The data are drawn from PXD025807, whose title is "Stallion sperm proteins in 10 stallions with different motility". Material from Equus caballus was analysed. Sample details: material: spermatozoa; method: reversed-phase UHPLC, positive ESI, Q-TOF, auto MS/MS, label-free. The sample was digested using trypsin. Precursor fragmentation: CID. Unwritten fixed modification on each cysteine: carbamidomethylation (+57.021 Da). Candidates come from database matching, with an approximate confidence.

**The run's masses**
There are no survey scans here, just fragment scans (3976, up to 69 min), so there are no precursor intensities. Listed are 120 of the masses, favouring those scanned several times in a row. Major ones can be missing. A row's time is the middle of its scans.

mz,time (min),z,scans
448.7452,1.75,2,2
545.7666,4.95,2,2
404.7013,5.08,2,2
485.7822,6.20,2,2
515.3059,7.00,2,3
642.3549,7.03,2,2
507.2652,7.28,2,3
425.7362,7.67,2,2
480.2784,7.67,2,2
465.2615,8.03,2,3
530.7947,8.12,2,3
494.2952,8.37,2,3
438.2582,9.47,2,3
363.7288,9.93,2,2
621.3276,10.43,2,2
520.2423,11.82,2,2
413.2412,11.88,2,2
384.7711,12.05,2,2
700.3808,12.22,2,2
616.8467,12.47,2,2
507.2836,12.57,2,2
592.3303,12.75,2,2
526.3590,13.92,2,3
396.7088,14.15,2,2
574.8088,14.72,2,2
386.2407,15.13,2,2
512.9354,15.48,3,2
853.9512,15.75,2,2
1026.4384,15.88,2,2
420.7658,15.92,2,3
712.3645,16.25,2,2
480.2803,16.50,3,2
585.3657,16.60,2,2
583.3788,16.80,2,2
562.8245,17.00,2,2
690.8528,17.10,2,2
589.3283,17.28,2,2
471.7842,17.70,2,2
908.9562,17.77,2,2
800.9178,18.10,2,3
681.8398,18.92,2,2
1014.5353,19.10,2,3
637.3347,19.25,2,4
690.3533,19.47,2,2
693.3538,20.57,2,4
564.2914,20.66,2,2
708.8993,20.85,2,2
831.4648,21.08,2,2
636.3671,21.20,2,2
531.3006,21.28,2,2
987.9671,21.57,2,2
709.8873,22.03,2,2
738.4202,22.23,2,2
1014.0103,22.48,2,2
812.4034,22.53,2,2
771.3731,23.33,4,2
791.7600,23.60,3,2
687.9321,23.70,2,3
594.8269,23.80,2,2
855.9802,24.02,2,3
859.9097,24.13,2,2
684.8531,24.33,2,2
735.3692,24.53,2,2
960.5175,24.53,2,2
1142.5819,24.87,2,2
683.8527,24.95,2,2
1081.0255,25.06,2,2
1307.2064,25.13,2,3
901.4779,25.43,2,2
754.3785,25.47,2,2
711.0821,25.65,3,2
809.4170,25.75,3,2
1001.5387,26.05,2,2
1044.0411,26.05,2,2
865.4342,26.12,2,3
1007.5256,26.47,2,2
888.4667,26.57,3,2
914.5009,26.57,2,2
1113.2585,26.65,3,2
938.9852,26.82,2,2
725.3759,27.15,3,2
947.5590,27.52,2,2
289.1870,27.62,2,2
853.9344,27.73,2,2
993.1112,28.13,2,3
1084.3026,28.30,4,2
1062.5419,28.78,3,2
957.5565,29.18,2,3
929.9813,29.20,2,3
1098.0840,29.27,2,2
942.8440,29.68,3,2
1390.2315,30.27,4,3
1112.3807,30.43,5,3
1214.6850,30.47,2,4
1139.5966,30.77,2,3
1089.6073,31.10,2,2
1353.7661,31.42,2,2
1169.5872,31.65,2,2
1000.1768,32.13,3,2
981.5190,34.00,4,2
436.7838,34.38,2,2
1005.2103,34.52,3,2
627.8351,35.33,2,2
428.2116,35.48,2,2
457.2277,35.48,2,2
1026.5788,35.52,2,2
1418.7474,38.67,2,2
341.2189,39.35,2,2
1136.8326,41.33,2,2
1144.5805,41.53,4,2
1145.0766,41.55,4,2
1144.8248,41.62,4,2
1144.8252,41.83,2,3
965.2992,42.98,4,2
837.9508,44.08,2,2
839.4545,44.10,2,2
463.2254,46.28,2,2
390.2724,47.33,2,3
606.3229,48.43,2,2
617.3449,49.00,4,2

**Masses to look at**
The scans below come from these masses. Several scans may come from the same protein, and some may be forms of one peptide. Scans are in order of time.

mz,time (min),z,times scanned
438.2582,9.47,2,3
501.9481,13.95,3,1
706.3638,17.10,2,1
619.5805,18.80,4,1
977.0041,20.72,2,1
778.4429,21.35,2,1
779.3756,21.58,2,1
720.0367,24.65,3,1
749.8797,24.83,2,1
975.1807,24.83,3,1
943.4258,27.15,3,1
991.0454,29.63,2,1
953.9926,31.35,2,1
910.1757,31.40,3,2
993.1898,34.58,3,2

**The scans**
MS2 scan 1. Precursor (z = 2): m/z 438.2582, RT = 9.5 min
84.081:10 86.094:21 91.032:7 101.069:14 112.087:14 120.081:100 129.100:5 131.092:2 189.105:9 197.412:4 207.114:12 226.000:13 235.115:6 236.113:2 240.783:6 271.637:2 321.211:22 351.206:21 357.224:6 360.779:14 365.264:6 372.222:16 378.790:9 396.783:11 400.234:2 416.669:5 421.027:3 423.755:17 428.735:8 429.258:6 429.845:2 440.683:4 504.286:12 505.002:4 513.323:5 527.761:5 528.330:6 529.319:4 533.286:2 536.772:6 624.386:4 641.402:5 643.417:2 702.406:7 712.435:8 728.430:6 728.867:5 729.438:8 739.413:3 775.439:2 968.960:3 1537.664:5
Suggested sequence: FSIRPQK (95%)
Source protein: NADH-cytochrome b5 reductase (CYB5R2, A0A9L0TM57)
Fragment annotation: 84.081 = imm K-17; 86.094 = imm L/I; 101.069 = imm Q; 112.087 = imm R-17; 120.081 = imm F; 129.100 = y1-18; 207.114 = a2; 321.211 = y5(2+); 357.224 = int. SIR; 372.222 = y3; 429.258 = prec-18(2+); 504.286 = b4; 528.330 = y4; 624.386 = y5-17; 641.402 = y5; 728.430 = y6

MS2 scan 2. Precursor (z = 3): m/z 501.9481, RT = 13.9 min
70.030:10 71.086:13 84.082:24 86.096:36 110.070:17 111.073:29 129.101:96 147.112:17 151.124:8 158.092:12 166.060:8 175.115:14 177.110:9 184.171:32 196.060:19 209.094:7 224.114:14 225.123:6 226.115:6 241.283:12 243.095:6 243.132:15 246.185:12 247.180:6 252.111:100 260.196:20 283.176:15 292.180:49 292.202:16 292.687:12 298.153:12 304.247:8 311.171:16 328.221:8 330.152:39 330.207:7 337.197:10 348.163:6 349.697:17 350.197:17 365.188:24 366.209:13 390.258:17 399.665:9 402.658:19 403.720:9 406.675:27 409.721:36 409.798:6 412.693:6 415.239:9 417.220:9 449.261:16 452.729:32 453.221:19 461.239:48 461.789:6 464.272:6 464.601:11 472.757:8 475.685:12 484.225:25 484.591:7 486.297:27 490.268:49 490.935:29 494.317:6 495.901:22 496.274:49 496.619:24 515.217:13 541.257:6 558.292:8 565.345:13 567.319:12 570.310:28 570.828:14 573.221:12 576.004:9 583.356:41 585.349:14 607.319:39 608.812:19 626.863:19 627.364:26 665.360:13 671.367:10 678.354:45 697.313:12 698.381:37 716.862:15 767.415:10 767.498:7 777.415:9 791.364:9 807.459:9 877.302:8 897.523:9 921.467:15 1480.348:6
Suggested sequence: IFM(ox)ASEILPPTLR (60%)
Source protein: Ras GTPase-activating protein 1 (RASA1, A0A9L0RBG8), if the peptide is right
Fragment annotation: 86.096 = imm L/I; 158.092 = y1-17; 283.176 = y5-18(2+); 292.180 = y5(2+); 486.297 = y4; 496.274 = prec-17(3+); 565.345 = y5-18; 583.356 = y5; 921.467 = b8

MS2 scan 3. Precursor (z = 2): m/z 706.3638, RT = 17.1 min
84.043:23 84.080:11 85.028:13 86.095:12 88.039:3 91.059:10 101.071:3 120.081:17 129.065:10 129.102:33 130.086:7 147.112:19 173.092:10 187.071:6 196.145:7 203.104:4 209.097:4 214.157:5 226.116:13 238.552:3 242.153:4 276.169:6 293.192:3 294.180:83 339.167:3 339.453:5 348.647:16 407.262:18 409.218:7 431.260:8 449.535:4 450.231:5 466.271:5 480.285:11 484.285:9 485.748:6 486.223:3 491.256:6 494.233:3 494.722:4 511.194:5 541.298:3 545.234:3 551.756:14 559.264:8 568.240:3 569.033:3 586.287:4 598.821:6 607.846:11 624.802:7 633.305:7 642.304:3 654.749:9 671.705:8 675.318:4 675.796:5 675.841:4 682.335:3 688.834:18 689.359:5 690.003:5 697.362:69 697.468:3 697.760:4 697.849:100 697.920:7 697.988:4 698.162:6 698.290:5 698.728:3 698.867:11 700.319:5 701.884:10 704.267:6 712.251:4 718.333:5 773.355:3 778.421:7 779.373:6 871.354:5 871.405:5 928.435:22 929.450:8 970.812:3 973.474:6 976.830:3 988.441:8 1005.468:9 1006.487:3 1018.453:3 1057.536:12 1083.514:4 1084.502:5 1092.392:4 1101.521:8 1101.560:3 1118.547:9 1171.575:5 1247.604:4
Suggested sequence: QLNKGGEYDIFK (99%)
Source protein: Golgi associated RAB2B interactor family member 3 (GARIN3, A0A9L0SY79)
Fragment annotation: 84.043 = imm E-18; 84.080 = imm K-17; 86.095 = imm L/I; 88.039 = imm D; 101.071 = a1; 120.081 = imm F; 129.102 = y1-18; 130.086 = y1-17; 147.112 = y1; 187.071 = int. GE; 214.157 = a2; 242.153 = b2; 276.169 = y2-18; 294.180 = y2; 339.167 = b3-17; 407.262 = y3; 466.271 = b4-18; 484.285 = b4; 494.233 = b9-18(2+); 494.722 = b9-17(2+); 624.802 = b11-17(2+); 633.305 = b11(2+); 697.362 = prec-18(2+); 697.849 = prec-17(2+); 871.405 = y7; 928.435 = y8; 988.441 = b9-17; 1005.468 = b9; 1101.521 = b10-17; 1118.547 = b10; 1247.604 = b11-18

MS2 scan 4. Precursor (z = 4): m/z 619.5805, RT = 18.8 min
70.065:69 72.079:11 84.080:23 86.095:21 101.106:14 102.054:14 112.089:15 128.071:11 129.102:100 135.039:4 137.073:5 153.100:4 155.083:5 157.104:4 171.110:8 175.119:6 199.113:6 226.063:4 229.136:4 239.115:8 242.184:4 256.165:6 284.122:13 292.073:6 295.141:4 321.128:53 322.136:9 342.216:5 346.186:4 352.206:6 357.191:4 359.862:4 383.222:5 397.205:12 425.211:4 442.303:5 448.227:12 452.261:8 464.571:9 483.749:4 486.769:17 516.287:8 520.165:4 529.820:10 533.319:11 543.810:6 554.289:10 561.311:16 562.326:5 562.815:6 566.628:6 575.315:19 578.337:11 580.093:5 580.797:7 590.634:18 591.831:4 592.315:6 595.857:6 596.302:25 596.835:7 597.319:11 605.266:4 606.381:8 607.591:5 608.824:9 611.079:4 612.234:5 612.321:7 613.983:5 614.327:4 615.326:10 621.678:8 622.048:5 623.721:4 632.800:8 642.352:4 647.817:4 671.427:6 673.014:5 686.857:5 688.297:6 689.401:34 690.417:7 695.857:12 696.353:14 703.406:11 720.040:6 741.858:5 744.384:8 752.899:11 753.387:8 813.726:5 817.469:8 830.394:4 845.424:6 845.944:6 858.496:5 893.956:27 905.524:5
Suggested sequence: RYAGLKPGELPTCESLKDTIAR (99%)
Source protein: Phosphoglycerate mutase (PGAM2, A0A9L0SBP2)
Fragment annotation: 70.065 = imm P; 84.080 = imm K-17; 86.095 = imm L/I; 101.106 = imm K; 102.054 = imm E; 175.119 = y1; 284.122 = int. PGE; 342.216 = y3-17; 352.206 = y6(2+); 397.205 = int. PGEL; 448.227 = b4; 452.261 = y8(2+); 486.769 = b9(2+); 533.319 = a5; 561.311 = b5; 575.315 = y5; 591.831 = b11(2+); 596.302 = y16(3+); 615.326 = prec-17(4+); 642.352 = b12(2+); 686.857 = y12-18(2+); 688.297 = int. PTCESL; 689.401 = b6; 695.857 = y12(2+); 696.353 = y12(2+) 13C; 703.406 = y6; 830.394 = b15(2+); 845.424 = y15(2+); 893.956 = y16(2+)

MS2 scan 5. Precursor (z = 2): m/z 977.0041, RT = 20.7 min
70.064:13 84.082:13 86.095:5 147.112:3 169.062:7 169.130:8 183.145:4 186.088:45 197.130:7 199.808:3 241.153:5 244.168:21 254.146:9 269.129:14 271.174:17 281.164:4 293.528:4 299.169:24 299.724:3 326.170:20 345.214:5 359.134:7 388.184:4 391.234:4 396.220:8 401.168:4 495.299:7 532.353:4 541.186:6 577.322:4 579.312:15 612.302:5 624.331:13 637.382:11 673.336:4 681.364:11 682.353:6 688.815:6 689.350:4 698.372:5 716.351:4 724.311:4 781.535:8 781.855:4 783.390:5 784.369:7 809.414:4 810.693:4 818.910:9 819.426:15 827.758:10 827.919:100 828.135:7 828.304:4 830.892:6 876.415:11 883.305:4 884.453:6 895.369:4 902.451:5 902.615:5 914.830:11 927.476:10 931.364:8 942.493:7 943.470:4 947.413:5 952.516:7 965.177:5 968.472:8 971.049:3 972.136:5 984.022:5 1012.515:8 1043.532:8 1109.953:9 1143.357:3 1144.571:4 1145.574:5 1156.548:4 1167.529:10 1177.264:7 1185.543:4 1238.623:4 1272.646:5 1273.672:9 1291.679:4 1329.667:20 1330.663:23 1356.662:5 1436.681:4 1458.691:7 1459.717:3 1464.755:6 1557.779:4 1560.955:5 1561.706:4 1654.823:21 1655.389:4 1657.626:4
Suggested sequence: ANIPVEGQTTYTVSFTPK (99%)
Source protein: Stabilizer of axonemal microtubules 1 (SAXO1, A0A5F5PLW0)
Fragment annotation: 70.064 = imm P; 86.095 = imm L/I; 147.112 = y1; 169.062 = b2-17; 186.088 = b2; 244.168 = y2; 271.174 = a3; 281.164 = b3-18; 299.169 = b3; 326.170 = int. PVE; 345.214 = y3; 388.184 = int. GQTT; 396.220 = b4; 495.299 = b5; 579.312 = y5; 612.302 = int. PVEGQT; 624.331 = b6; 681.364 = b7; 809.414 = b8; 818.910 = y15-18(2+); 827.919 = y15(2+); 884.453 = y16(2+); 942.493 = y8; 968.472 = prec-17(2+); 1043.532 = y9; 1144.571 = y10; 1145.574 = y10 13C; 1156.548 = b11-18; 1272.646 = y11; 1329.667 = y12; 1330.663 = y12 13C; 1356.662 = b13-18; 1458.691 = y13; 1557.779 = y14; 1654.823 = y15

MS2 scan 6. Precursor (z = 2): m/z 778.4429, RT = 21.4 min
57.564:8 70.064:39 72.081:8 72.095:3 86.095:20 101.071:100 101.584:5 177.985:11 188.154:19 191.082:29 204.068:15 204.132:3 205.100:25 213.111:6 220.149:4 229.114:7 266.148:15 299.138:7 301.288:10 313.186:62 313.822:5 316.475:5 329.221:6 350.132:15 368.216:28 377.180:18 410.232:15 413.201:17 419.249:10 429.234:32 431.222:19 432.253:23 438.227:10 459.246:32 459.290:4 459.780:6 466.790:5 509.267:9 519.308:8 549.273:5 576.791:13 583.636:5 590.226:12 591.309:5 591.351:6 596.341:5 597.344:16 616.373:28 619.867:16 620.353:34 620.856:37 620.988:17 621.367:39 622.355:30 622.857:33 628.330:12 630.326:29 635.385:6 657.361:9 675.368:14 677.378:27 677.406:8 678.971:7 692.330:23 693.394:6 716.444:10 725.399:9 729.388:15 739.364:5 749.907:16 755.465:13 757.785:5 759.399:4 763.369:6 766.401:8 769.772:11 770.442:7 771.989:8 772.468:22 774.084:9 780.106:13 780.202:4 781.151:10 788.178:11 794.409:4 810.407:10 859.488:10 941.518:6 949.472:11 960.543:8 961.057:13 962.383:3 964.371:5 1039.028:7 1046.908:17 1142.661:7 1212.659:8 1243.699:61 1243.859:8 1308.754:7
Suggested sequence: LAQPSVTSGVALSLGR (90%)
Source protein: IQ domain-containing protein N (A0A9L0S995)
Fragment annotation: 70.064 = imm P; 72.081 = imm V; 86.095 = imm L/I; 101.071 = imm Q; 313.186 = b3; 410.232 = b4; 432.253 = y4; 596.341 = b6; 616.373 = y6; 622.355 = y13(2+); 622.857 = y13(2+) 13C; 677.378 = y14-18(2+); 766.401 = b8-18; 772.468 = y8; 859.488 = y9; 960.543 = y10; 1243.699 = y13

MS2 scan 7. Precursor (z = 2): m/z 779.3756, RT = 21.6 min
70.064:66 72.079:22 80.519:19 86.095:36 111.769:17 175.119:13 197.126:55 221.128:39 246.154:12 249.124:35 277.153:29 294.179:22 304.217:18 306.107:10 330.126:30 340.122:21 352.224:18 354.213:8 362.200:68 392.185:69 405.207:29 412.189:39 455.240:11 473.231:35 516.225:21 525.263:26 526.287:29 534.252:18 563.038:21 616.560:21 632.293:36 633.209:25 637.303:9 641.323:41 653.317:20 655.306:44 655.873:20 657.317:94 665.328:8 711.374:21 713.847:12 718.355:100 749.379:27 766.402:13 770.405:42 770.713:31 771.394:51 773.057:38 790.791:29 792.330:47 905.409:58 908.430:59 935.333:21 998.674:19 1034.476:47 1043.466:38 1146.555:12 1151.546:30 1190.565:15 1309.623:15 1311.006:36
Suggested sequence: TFYLQLCPSSDAR (90%)
Source protein: Golgi associated RAB2B interactor family member 3 (GARIN3, A0A9L0SY79)
Fragment annotation: 70.064 = imm P; 86.095 = imm L/I; 175.119 = y1; 221.128 = a2; 246.154 = y2; 249.124 = b2; 412.189 = b3; 525.263 = b4; 632.293 = y6; 653.317 = b5; 655.306 = y11(2+); 749.379 = b6-17; 766.402 = b6; 792.330 = y7; 905.409 = y8; 908.430 = b7-18; 1146.555 = y10; 1309.623 = y11

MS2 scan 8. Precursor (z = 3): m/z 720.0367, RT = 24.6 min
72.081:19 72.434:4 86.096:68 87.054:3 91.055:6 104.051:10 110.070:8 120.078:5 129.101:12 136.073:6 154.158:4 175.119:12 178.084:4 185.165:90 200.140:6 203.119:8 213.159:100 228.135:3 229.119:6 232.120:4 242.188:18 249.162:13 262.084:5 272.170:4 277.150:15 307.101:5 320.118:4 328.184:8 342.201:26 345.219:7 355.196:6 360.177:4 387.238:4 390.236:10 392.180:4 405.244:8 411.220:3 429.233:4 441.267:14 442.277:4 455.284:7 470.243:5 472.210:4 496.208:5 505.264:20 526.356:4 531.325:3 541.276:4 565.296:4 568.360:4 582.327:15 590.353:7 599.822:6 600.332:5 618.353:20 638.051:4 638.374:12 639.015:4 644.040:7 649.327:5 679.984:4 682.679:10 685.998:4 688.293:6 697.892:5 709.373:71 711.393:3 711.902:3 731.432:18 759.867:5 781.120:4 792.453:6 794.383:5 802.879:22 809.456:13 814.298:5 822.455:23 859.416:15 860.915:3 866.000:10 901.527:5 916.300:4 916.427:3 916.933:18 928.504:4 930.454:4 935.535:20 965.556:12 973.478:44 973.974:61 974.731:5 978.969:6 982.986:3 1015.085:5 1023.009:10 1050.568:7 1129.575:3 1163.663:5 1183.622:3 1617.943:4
Suggested sequence: LVLDLSCEVSLLKSECHR (99%)
Source protein: Zona pellucida binding protein (ZPBP, A0A3Q2GWC0)
Fragment annotation: 72.081 = imm V; 86.096 = imm L/I; 110.070 = imm H; 175.119 = y1; 185.165 = a2; 213.159 = b2; 328.184 = int. VLD; 342.201 = int. LDL; 429.233 = int. LDLS; 441.267 = b4; 472.210 = y3; 565.296 = y9(2+); 688.293 = y5; 802.879 = y13(2+); 859.416 = y14(2+); 916.933 = y15(2+); 930.454 = b8; 973.478 = y16(2+); 973.974 = y16(2+) 13C; 1023.009 = y17(2+); 1129.575 = y9
Probable co-eluting peptide: YLLDLLPAAASHR [z=2] - 390.236 = b3; 470.243 = y4; 505.264 = b4; 709.373 = y7; 731.432 = b6; 822.455 = y8; 935.535 = y9; 1050.568 = y10

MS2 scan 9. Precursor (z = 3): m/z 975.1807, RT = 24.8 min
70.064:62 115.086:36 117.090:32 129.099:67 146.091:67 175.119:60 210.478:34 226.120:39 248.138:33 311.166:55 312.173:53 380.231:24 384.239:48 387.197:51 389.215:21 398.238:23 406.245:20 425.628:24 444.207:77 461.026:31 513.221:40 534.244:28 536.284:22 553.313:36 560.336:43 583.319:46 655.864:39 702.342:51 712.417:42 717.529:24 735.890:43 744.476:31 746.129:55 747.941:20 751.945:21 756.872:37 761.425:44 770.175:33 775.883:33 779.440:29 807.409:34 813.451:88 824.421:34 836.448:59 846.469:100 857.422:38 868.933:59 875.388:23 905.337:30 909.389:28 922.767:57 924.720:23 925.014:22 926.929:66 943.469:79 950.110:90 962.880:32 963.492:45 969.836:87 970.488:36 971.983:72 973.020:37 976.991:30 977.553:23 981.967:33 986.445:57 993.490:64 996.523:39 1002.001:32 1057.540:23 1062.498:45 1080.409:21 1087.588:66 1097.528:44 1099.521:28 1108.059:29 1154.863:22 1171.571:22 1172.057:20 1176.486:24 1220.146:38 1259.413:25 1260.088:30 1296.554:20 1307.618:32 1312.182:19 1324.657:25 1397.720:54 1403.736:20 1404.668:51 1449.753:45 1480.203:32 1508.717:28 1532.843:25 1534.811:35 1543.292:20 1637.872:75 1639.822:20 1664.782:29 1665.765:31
Suggested sequence: RTEPVKPIPQLNFPTEPLDCLTTTR (90%)
Source protein: Stabilizer of axonemal microtubules 1 (SAXO1, A0A5F5PLW0)
Fragment annotation: 70.064 = imm P; 175.119 = y1; 387.197 = b3; 583.319 = b5; 702.342 = y12(2+); 775.883 = y13(2+); 973.020 = b17(2+); 993.490 = y17-17(2+); 1002.001 = y17(2+); 1664.782 = y14

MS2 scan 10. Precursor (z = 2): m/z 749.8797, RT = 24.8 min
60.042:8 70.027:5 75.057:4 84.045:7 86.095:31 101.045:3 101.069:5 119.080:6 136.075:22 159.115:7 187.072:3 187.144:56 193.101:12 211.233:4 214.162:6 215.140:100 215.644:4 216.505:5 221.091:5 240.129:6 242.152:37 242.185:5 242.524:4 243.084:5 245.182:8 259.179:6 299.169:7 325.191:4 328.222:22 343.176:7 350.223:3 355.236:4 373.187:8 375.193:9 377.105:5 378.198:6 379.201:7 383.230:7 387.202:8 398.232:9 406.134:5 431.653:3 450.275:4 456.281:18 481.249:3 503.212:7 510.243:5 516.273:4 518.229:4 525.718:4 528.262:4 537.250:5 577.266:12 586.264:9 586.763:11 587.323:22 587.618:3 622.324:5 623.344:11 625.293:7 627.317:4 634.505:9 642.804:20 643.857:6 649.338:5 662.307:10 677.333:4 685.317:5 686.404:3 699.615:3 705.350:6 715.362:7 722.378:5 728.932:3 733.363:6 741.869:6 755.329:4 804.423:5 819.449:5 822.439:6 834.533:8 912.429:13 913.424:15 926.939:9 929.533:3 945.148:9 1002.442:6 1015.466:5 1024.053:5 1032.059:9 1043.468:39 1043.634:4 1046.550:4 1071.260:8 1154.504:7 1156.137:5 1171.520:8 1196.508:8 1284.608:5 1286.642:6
Suggested sequence: TLLQMYPAAMMTK (99%)
Source protein: IQ domain-containing protein N (A0A9L0S995)
Fragment annotation: 84.045 = imm Q-17; 86.095 = imm L/I; 101.069 = imm Q; 136.075 = imm Y; 187.144 = a2; 215.140 = b2; 242.152 = int. LQ; 328.222 = b3; 355.236 = int. LLQ; 373.187 = int. LQM; 375.193 = y7(2+); 379.201 = y3; 456.281 = b4; 510.243 = y4; 577.266 = y10-18(2+); 586.264 = y10(2+); 586.763 = y10(2+) 13C; 587.323 = b5; 642.804 = y11(2+); 733.363 = b6-17; 912.429 = y8; 913.424 = y8 13C; 1043.468 = y9; 1154.504 = y10-17; 1171.520 = y10; 1284.608 = y11

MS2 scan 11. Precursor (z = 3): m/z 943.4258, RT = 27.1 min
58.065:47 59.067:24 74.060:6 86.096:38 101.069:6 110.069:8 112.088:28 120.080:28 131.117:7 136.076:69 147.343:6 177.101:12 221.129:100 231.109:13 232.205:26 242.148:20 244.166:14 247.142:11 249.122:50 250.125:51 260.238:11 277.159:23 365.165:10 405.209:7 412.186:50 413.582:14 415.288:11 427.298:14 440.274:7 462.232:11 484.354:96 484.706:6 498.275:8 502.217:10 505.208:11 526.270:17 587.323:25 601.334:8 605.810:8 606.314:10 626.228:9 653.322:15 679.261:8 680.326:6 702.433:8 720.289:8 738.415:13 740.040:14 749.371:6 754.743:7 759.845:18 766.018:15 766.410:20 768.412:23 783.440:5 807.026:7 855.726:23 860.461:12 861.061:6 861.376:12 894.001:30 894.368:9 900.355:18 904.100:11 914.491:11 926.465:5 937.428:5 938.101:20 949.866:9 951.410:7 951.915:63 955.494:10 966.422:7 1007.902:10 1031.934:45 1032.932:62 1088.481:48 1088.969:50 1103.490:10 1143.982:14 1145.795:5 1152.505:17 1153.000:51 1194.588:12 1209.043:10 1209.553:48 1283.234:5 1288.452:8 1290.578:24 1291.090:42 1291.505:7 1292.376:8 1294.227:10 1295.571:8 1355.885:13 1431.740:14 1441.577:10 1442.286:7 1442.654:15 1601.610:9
Compared with scan 7, the neutral mass is about 1270.52 Da heavier. Recurring here: scan 7's b2, b3, b5 and b6. Moved by the same mass, divided by the ion's charge: scan 7's y11(2+) to 1290.578 (y20(2+) here).
Suggested sequence: TFYLQLCPSSDAREDLFCYWEK (90%)
Source protein: Golgi associated RAB2B interactor family member 3 (GARIN3, A0A9L0SY79)
Fragment annotation: 74.060 = y1(2+); 86.096 = imm L/I; 101.069 = imm Q; 112.088 = imm R-17; 120.080 = imm F; 136.076 = imm Y; 221.129 = a2; 231.109 = b2-18; 249.122 = b2; 405.209 = int. YLQ; 412.186 = b3; 462.232 = y3; 653.322 = b5; 738.415 = a6; 766.410 = b6; 937.428 = prec-18(3+); 951.915 = y15(2+); 1031.934 = y16(2+); 1088.481 = y17(2+); 1143.982 = y18-17(2+); 1152.505 = y18(2+); 1209.043 = y19(2+); 1290.578 = y20(2+); 1291.090 = y20(2+) 13C; 1295.571 = b11-17

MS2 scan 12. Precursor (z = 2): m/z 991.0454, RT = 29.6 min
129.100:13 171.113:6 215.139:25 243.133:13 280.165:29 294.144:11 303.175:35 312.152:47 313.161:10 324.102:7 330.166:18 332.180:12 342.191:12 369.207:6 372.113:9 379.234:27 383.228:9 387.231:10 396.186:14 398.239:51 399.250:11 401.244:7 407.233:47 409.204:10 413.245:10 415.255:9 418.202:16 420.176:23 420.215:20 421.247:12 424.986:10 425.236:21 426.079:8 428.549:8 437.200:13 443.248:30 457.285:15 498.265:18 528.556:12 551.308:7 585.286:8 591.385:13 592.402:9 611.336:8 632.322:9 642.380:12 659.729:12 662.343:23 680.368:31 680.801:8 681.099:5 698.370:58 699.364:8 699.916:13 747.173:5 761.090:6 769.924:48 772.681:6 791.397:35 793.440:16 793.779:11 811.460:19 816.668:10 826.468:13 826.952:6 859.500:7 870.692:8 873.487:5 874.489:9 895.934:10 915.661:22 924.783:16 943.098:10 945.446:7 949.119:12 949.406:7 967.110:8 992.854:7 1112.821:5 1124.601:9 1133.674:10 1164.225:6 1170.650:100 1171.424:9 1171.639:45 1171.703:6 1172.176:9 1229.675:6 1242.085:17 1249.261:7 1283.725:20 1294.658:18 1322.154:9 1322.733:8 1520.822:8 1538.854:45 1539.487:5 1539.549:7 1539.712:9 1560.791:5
Suggested sequence: ELSLPSAIPTVLQLTDQR (90%)
Source protein: Family with sequence similarity 205 member A (LOC100064958, F7B2N0)
Fragment annotation: 215.139 = a2; 243.133 = b2; 303.175 = y2; 312.152 = b3-18; 330.166 = b3; 383.228 = int. AIPT; 415.255 = a4; 418.202 = y3; 425.236 = b4-18; 443.248 = b4; 642.380 = y11(2+); 680.368 = b7-18; 698.370 = b7; 769.924 = y14(2+); 793.440 = b8-18; 811.460 = b8; 826.468 = y15(2+); 873.487 = y7; 1170.650 = y10; 1283.725 = y11; 1520.822 = y14-18; 1538.854 = y14

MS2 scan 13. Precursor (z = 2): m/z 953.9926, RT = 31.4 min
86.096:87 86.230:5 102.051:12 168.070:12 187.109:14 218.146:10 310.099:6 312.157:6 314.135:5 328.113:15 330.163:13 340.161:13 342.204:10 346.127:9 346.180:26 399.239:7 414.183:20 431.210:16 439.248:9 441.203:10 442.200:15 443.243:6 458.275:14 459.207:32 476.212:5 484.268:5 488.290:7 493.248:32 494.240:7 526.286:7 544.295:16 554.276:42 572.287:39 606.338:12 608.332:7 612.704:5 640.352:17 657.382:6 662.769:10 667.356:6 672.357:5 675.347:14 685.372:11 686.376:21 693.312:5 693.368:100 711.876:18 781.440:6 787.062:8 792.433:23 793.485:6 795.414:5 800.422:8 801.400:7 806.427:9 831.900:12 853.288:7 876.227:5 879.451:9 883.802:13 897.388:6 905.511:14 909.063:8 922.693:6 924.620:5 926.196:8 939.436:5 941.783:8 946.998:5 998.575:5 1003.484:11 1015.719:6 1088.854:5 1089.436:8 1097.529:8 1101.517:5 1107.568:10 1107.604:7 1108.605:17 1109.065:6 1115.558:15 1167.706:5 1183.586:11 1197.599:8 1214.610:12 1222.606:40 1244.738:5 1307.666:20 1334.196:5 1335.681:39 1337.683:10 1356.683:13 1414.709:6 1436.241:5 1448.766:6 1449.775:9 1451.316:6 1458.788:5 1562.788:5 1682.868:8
Suggested sequence: ETDLLLDDSLVSLFGNR (99%)
Source protein: Peroxiredoxin-5 (A0A9L0TGT9)
Fragment annotation: 86.096 = imm L/I; 328.113 = b3-18; 330.163 = int. TDL; 346.127 = b3; 346.180 = y3; 431.210 = a4; 441.203 = b4-18; 459.207 = b4; 493.248 = y4; 544.295 = a5; 554.276 = b5-18; 572.287 = b5; 606.338 = y5; 657.382 = a6; 667.356 = b6-18; 675.347 = y6-18; 685.372 = b6; 693.368 = y6; 781.440 = y14(2+); 792.433 = y7; 905.511 = y8; 1097.529 = b10-18; 1107.568 = y10; 1115.558 = b10; 1214.610 = b11; 1222.606 = y11; 1335.681 = y12; 1414.709 = b13; 1448.766 = y13; 1449.775 = y13 13C

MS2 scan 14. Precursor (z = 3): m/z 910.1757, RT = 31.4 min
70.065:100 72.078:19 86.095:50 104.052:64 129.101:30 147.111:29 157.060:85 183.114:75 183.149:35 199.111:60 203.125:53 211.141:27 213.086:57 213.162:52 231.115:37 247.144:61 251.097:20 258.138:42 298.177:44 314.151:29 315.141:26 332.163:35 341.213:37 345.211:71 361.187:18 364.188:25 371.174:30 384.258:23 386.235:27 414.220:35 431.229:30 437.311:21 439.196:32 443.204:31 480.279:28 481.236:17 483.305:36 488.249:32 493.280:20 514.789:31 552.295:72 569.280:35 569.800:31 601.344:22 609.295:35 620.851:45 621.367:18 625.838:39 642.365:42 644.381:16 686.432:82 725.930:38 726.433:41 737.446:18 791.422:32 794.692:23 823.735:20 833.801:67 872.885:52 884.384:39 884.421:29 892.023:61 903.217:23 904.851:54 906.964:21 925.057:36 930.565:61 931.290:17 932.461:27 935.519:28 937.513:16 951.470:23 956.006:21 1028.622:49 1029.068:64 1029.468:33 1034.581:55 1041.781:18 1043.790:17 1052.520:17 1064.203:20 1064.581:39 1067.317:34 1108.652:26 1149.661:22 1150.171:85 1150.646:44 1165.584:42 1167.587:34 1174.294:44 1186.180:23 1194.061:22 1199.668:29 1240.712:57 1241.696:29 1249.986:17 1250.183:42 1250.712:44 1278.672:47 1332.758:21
Suggested sequence: no peptide assigned

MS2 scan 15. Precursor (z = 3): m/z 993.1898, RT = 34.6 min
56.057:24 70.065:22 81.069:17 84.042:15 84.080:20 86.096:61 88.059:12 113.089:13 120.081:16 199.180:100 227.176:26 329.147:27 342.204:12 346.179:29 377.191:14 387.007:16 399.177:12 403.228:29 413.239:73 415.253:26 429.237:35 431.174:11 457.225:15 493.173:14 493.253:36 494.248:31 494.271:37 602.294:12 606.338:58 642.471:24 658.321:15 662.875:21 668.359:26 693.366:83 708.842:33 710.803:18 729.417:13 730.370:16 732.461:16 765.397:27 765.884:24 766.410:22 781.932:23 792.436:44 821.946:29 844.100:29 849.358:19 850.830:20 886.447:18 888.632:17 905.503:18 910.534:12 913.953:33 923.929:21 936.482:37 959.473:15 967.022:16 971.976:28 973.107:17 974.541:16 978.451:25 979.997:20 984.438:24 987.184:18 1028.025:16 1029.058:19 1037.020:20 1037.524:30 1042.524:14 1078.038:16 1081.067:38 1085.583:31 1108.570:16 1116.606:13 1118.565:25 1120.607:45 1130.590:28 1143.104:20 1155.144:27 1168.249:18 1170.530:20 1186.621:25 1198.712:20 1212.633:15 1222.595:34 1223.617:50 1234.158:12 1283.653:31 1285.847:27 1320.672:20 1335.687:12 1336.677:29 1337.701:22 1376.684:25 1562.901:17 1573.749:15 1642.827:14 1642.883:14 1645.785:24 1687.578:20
Compared with scan 13, this peptide measures about 1070.58 Da heavier. The peaks in common include scan 13's y3, y4, y5, y6, y7, y8, y11 and y12. Moved by the same mass: scan 13's b5 to 1642.883 (b16 here).
Suggested sequence: LLADPTGAFGKETDLLLDDSLVSLFGNR (90%)
Source protein: Peroxiredoxin-5 (A0A9L0TGT9)
Fragment annotation: 70.065 = imm P; 84.080 = imm K-17; 86.096 = imm L/I; 120.081 = imm F; 199.180 = a2; 227.176 = b2; 342.204 = int. DLL; 346.179 = y3; 413.239 = b4; 431.174 = int. LDDS; 457.225 = int. LLDD; 493.253 = y4; 606.338 = y5; 668.359 = b7; 693.366 = y6; 708.842 = b14(2+); 765.397 = b15(2+); 792.436 = y7; 821.946 = b16(2+); 905.503 = y8; 974.541 = y9-18; 987.184 = prec-18(3+); 1028.025 = b20-18(2+); 1037.020 = b20(2+); 1037.524 = y19-18(2+); 1143.104 = b22(2+); 1186.621 = b23(2+); 1222.595 = y11; 1234.158 = b24-18(2+); 1283.653 = b13-18; 1335.687 = y12; 1336.677 = b26-17(2+); 1642.883 = b16

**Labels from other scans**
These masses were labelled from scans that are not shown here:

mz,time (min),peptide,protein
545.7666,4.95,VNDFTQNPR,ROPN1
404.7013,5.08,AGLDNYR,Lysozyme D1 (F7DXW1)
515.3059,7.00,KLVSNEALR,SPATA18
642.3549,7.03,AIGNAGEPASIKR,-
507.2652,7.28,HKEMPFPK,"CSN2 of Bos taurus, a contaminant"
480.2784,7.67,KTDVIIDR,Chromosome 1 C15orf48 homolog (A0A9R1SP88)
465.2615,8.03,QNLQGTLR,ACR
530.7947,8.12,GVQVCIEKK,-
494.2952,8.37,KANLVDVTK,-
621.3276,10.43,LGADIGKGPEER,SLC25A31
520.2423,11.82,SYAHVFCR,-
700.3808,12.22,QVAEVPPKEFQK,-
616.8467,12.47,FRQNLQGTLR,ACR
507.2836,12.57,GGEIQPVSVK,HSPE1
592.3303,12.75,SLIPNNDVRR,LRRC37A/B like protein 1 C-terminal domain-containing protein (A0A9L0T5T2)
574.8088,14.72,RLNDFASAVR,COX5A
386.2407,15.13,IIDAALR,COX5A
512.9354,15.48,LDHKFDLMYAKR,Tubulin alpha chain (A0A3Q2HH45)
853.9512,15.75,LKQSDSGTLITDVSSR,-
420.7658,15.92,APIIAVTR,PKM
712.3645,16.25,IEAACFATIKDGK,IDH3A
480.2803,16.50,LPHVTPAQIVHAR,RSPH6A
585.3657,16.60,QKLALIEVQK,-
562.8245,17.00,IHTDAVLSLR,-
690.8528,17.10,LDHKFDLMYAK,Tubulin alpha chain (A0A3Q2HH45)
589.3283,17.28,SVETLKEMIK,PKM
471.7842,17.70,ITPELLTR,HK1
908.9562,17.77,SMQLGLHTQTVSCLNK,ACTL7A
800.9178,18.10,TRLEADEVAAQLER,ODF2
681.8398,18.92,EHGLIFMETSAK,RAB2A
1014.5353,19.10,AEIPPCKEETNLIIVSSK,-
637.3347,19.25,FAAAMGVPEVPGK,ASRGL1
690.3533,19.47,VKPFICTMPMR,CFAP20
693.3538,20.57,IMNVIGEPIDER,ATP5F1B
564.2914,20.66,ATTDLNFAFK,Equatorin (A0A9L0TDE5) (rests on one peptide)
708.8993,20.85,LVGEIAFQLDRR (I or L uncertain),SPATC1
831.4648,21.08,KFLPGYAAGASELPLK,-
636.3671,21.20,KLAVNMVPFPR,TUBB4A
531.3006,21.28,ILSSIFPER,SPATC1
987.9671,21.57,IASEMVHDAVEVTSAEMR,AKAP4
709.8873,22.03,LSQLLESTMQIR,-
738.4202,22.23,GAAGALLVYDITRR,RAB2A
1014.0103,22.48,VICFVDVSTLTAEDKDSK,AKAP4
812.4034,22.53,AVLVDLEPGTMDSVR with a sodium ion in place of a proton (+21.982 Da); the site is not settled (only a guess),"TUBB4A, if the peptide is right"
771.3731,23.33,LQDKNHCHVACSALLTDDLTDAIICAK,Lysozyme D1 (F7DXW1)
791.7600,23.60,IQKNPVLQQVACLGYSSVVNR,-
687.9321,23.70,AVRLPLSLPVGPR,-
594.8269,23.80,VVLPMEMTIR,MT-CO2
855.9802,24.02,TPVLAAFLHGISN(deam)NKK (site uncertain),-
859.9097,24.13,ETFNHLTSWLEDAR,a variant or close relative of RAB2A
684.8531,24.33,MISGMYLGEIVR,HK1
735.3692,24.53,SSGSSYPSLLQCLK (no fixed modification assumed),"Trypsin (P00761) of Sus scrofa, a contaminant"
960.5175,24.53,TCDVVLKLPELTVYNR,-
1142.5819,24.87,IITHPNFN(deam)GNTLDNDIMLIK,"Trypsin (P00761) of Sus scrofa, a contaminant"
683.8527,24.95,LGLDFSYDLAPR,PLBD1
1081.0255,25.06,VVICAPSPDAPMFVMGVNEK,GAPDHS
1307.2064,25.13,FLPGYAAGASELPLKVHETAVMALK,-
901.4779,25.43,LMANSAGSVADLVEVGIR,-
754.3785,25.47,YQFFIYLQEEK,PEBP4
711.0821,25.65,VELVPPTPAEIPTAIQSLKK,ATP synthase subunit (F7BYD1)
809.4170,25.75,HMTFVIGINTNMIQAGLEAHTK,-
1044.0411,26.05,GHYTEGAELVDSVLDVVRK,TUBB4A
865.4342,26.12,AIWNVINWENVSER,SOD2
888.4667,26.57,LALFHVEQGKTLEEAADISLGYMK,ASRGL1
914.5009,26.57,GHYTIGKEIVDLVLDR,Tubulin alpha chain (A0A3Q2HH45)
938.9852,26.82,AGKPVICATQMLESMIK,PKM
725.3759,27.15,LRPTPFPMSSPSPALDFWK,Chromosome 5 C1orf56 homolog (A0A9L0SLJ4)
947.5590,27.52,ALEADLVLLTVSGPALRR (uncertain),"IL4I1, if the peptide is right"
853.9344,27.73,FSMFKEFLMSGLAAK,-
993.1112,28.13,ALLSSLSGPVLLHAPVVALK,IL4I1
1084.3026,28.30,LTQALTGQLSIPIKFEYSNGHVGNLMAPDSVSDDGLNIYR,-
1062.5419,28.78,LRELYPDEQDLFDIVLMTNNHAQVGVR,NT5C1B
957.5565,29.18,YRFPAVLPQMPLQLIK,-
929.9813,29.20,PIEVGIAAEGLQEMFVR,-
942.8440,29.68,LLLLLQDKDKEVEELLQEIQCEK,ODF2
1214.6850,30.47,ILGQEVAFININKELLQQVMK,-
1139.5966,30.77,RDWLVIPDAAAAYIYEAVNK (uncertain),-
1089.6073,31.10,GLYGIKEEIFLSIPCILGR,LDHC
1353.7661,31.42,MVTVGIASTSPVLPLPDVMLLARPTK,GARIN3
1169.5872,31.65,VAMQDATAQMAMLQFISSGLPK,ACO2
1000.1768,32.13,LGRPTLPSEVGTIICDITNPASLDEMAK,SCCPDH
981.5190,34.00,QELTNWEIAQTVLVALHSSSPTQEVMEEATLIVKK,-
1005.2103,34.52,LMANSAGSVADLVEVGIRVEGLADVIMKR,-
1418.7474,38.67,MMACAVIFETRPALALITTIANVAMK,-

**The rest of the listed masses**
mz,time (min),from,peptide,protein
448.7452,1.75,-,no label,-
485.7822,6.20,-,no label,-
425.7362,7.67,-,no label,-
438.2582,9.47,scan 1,FSIRPQK,CYB5R2
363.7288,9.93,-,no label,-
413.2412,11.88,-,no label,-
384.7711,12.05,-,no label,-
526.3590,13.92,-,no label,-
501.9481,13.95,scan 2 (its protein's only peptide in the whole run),IFM(ox)ASEILPPTLR (uncertain),"RASA1, if the peptide is right (rests on one peptide)"
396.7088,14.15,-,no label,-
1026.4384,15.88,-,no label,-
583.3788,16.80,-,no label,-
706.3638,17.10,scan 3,QLNKGGEYDIFK,GARIN3
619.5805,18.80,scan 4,RYAGLKPGELPTCESLKDTIAR,PGAM2
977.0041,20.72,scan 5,ANIPVEGQTTYTVSFTPK,SAXO1
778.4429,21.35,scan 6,LAQPSVTSGVALSLGR,IQ domain-containing protein N (A0A9L0S995)
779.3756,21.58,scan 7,TFYLQLCPSSDAR,GARIN3
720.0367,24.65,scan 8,LVLDLSCEVSLLKSECHR,ZPBP
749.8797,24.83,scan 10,TLLQMYPAAMMTK,IQ domain-containing protein N (A0A9L0S995)
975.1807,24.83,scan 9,RTEPVKPIPQLNFPTEPLDCLTTTR,SAXO1
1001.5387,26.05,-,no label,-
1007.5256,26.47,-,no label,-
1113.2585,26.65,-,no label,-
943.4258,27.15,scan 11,TFYLQLCPSSDAREDLFCYWEK,GARIN3
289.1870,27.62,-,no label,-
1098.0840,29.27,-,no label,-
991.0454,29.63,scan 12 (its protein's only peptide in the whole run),ELSLPSAIPTVLQLTDQR,Family with sequence similarity 205 member A (F7B2N0) (rests on one peptide)
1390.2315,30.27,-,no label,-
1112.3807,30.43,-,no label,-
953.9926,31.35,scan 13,ETDLLLDDSLVSLFGNR,Peroxiredoxin-5 (A0A9L0TGT9)
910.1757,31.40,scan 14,no label,-
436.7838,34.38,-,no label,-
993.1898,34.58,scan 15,LLADPTGAFGKETDLLLDDSLVSLFGNR,Peroxiredoxin-5 (A0A9L0TGT9)
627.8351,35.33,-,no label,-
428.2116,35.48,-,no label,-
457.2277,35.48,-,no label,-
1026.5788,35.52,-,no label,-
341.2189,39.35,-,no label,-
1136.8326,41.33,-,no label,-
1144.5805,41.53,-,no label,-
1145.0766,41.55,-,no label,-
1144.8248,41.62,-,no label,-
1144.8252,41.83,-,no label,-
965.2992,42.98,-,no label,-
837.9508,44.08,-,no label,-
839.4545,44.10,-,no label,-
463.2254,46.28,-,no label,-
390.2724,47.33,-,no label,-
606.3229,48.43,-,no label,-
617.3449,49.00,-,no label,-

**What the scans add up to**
- Scans 3, 7 and 11: 3 peptides of Golgi associated RAB2B interactor family member 3 (GARIN3, A0A9L0SY79). These scans cover residues 85-96 and 203-224 of its 641 residues.
- Scans 5 and 9: 2 peptides of Stabilizer of axonemal microtubules 1 (SAXO1, A0A5F5PLW0). These scans cover residues 354-378 and 401-418 of its 477 residues.
- Scans 6 and 10: 2 peptides of IQ domain-containing protein N (A0A9L0S995). These scans cover residues 475-487 and 1876-1891 of its 3469 residues.
- Scans 13 and 15: 2 peptides of Peroxiredoxin-5 (A0A9L0TGT9). These scans cover residues 179-206 of its 244 residues.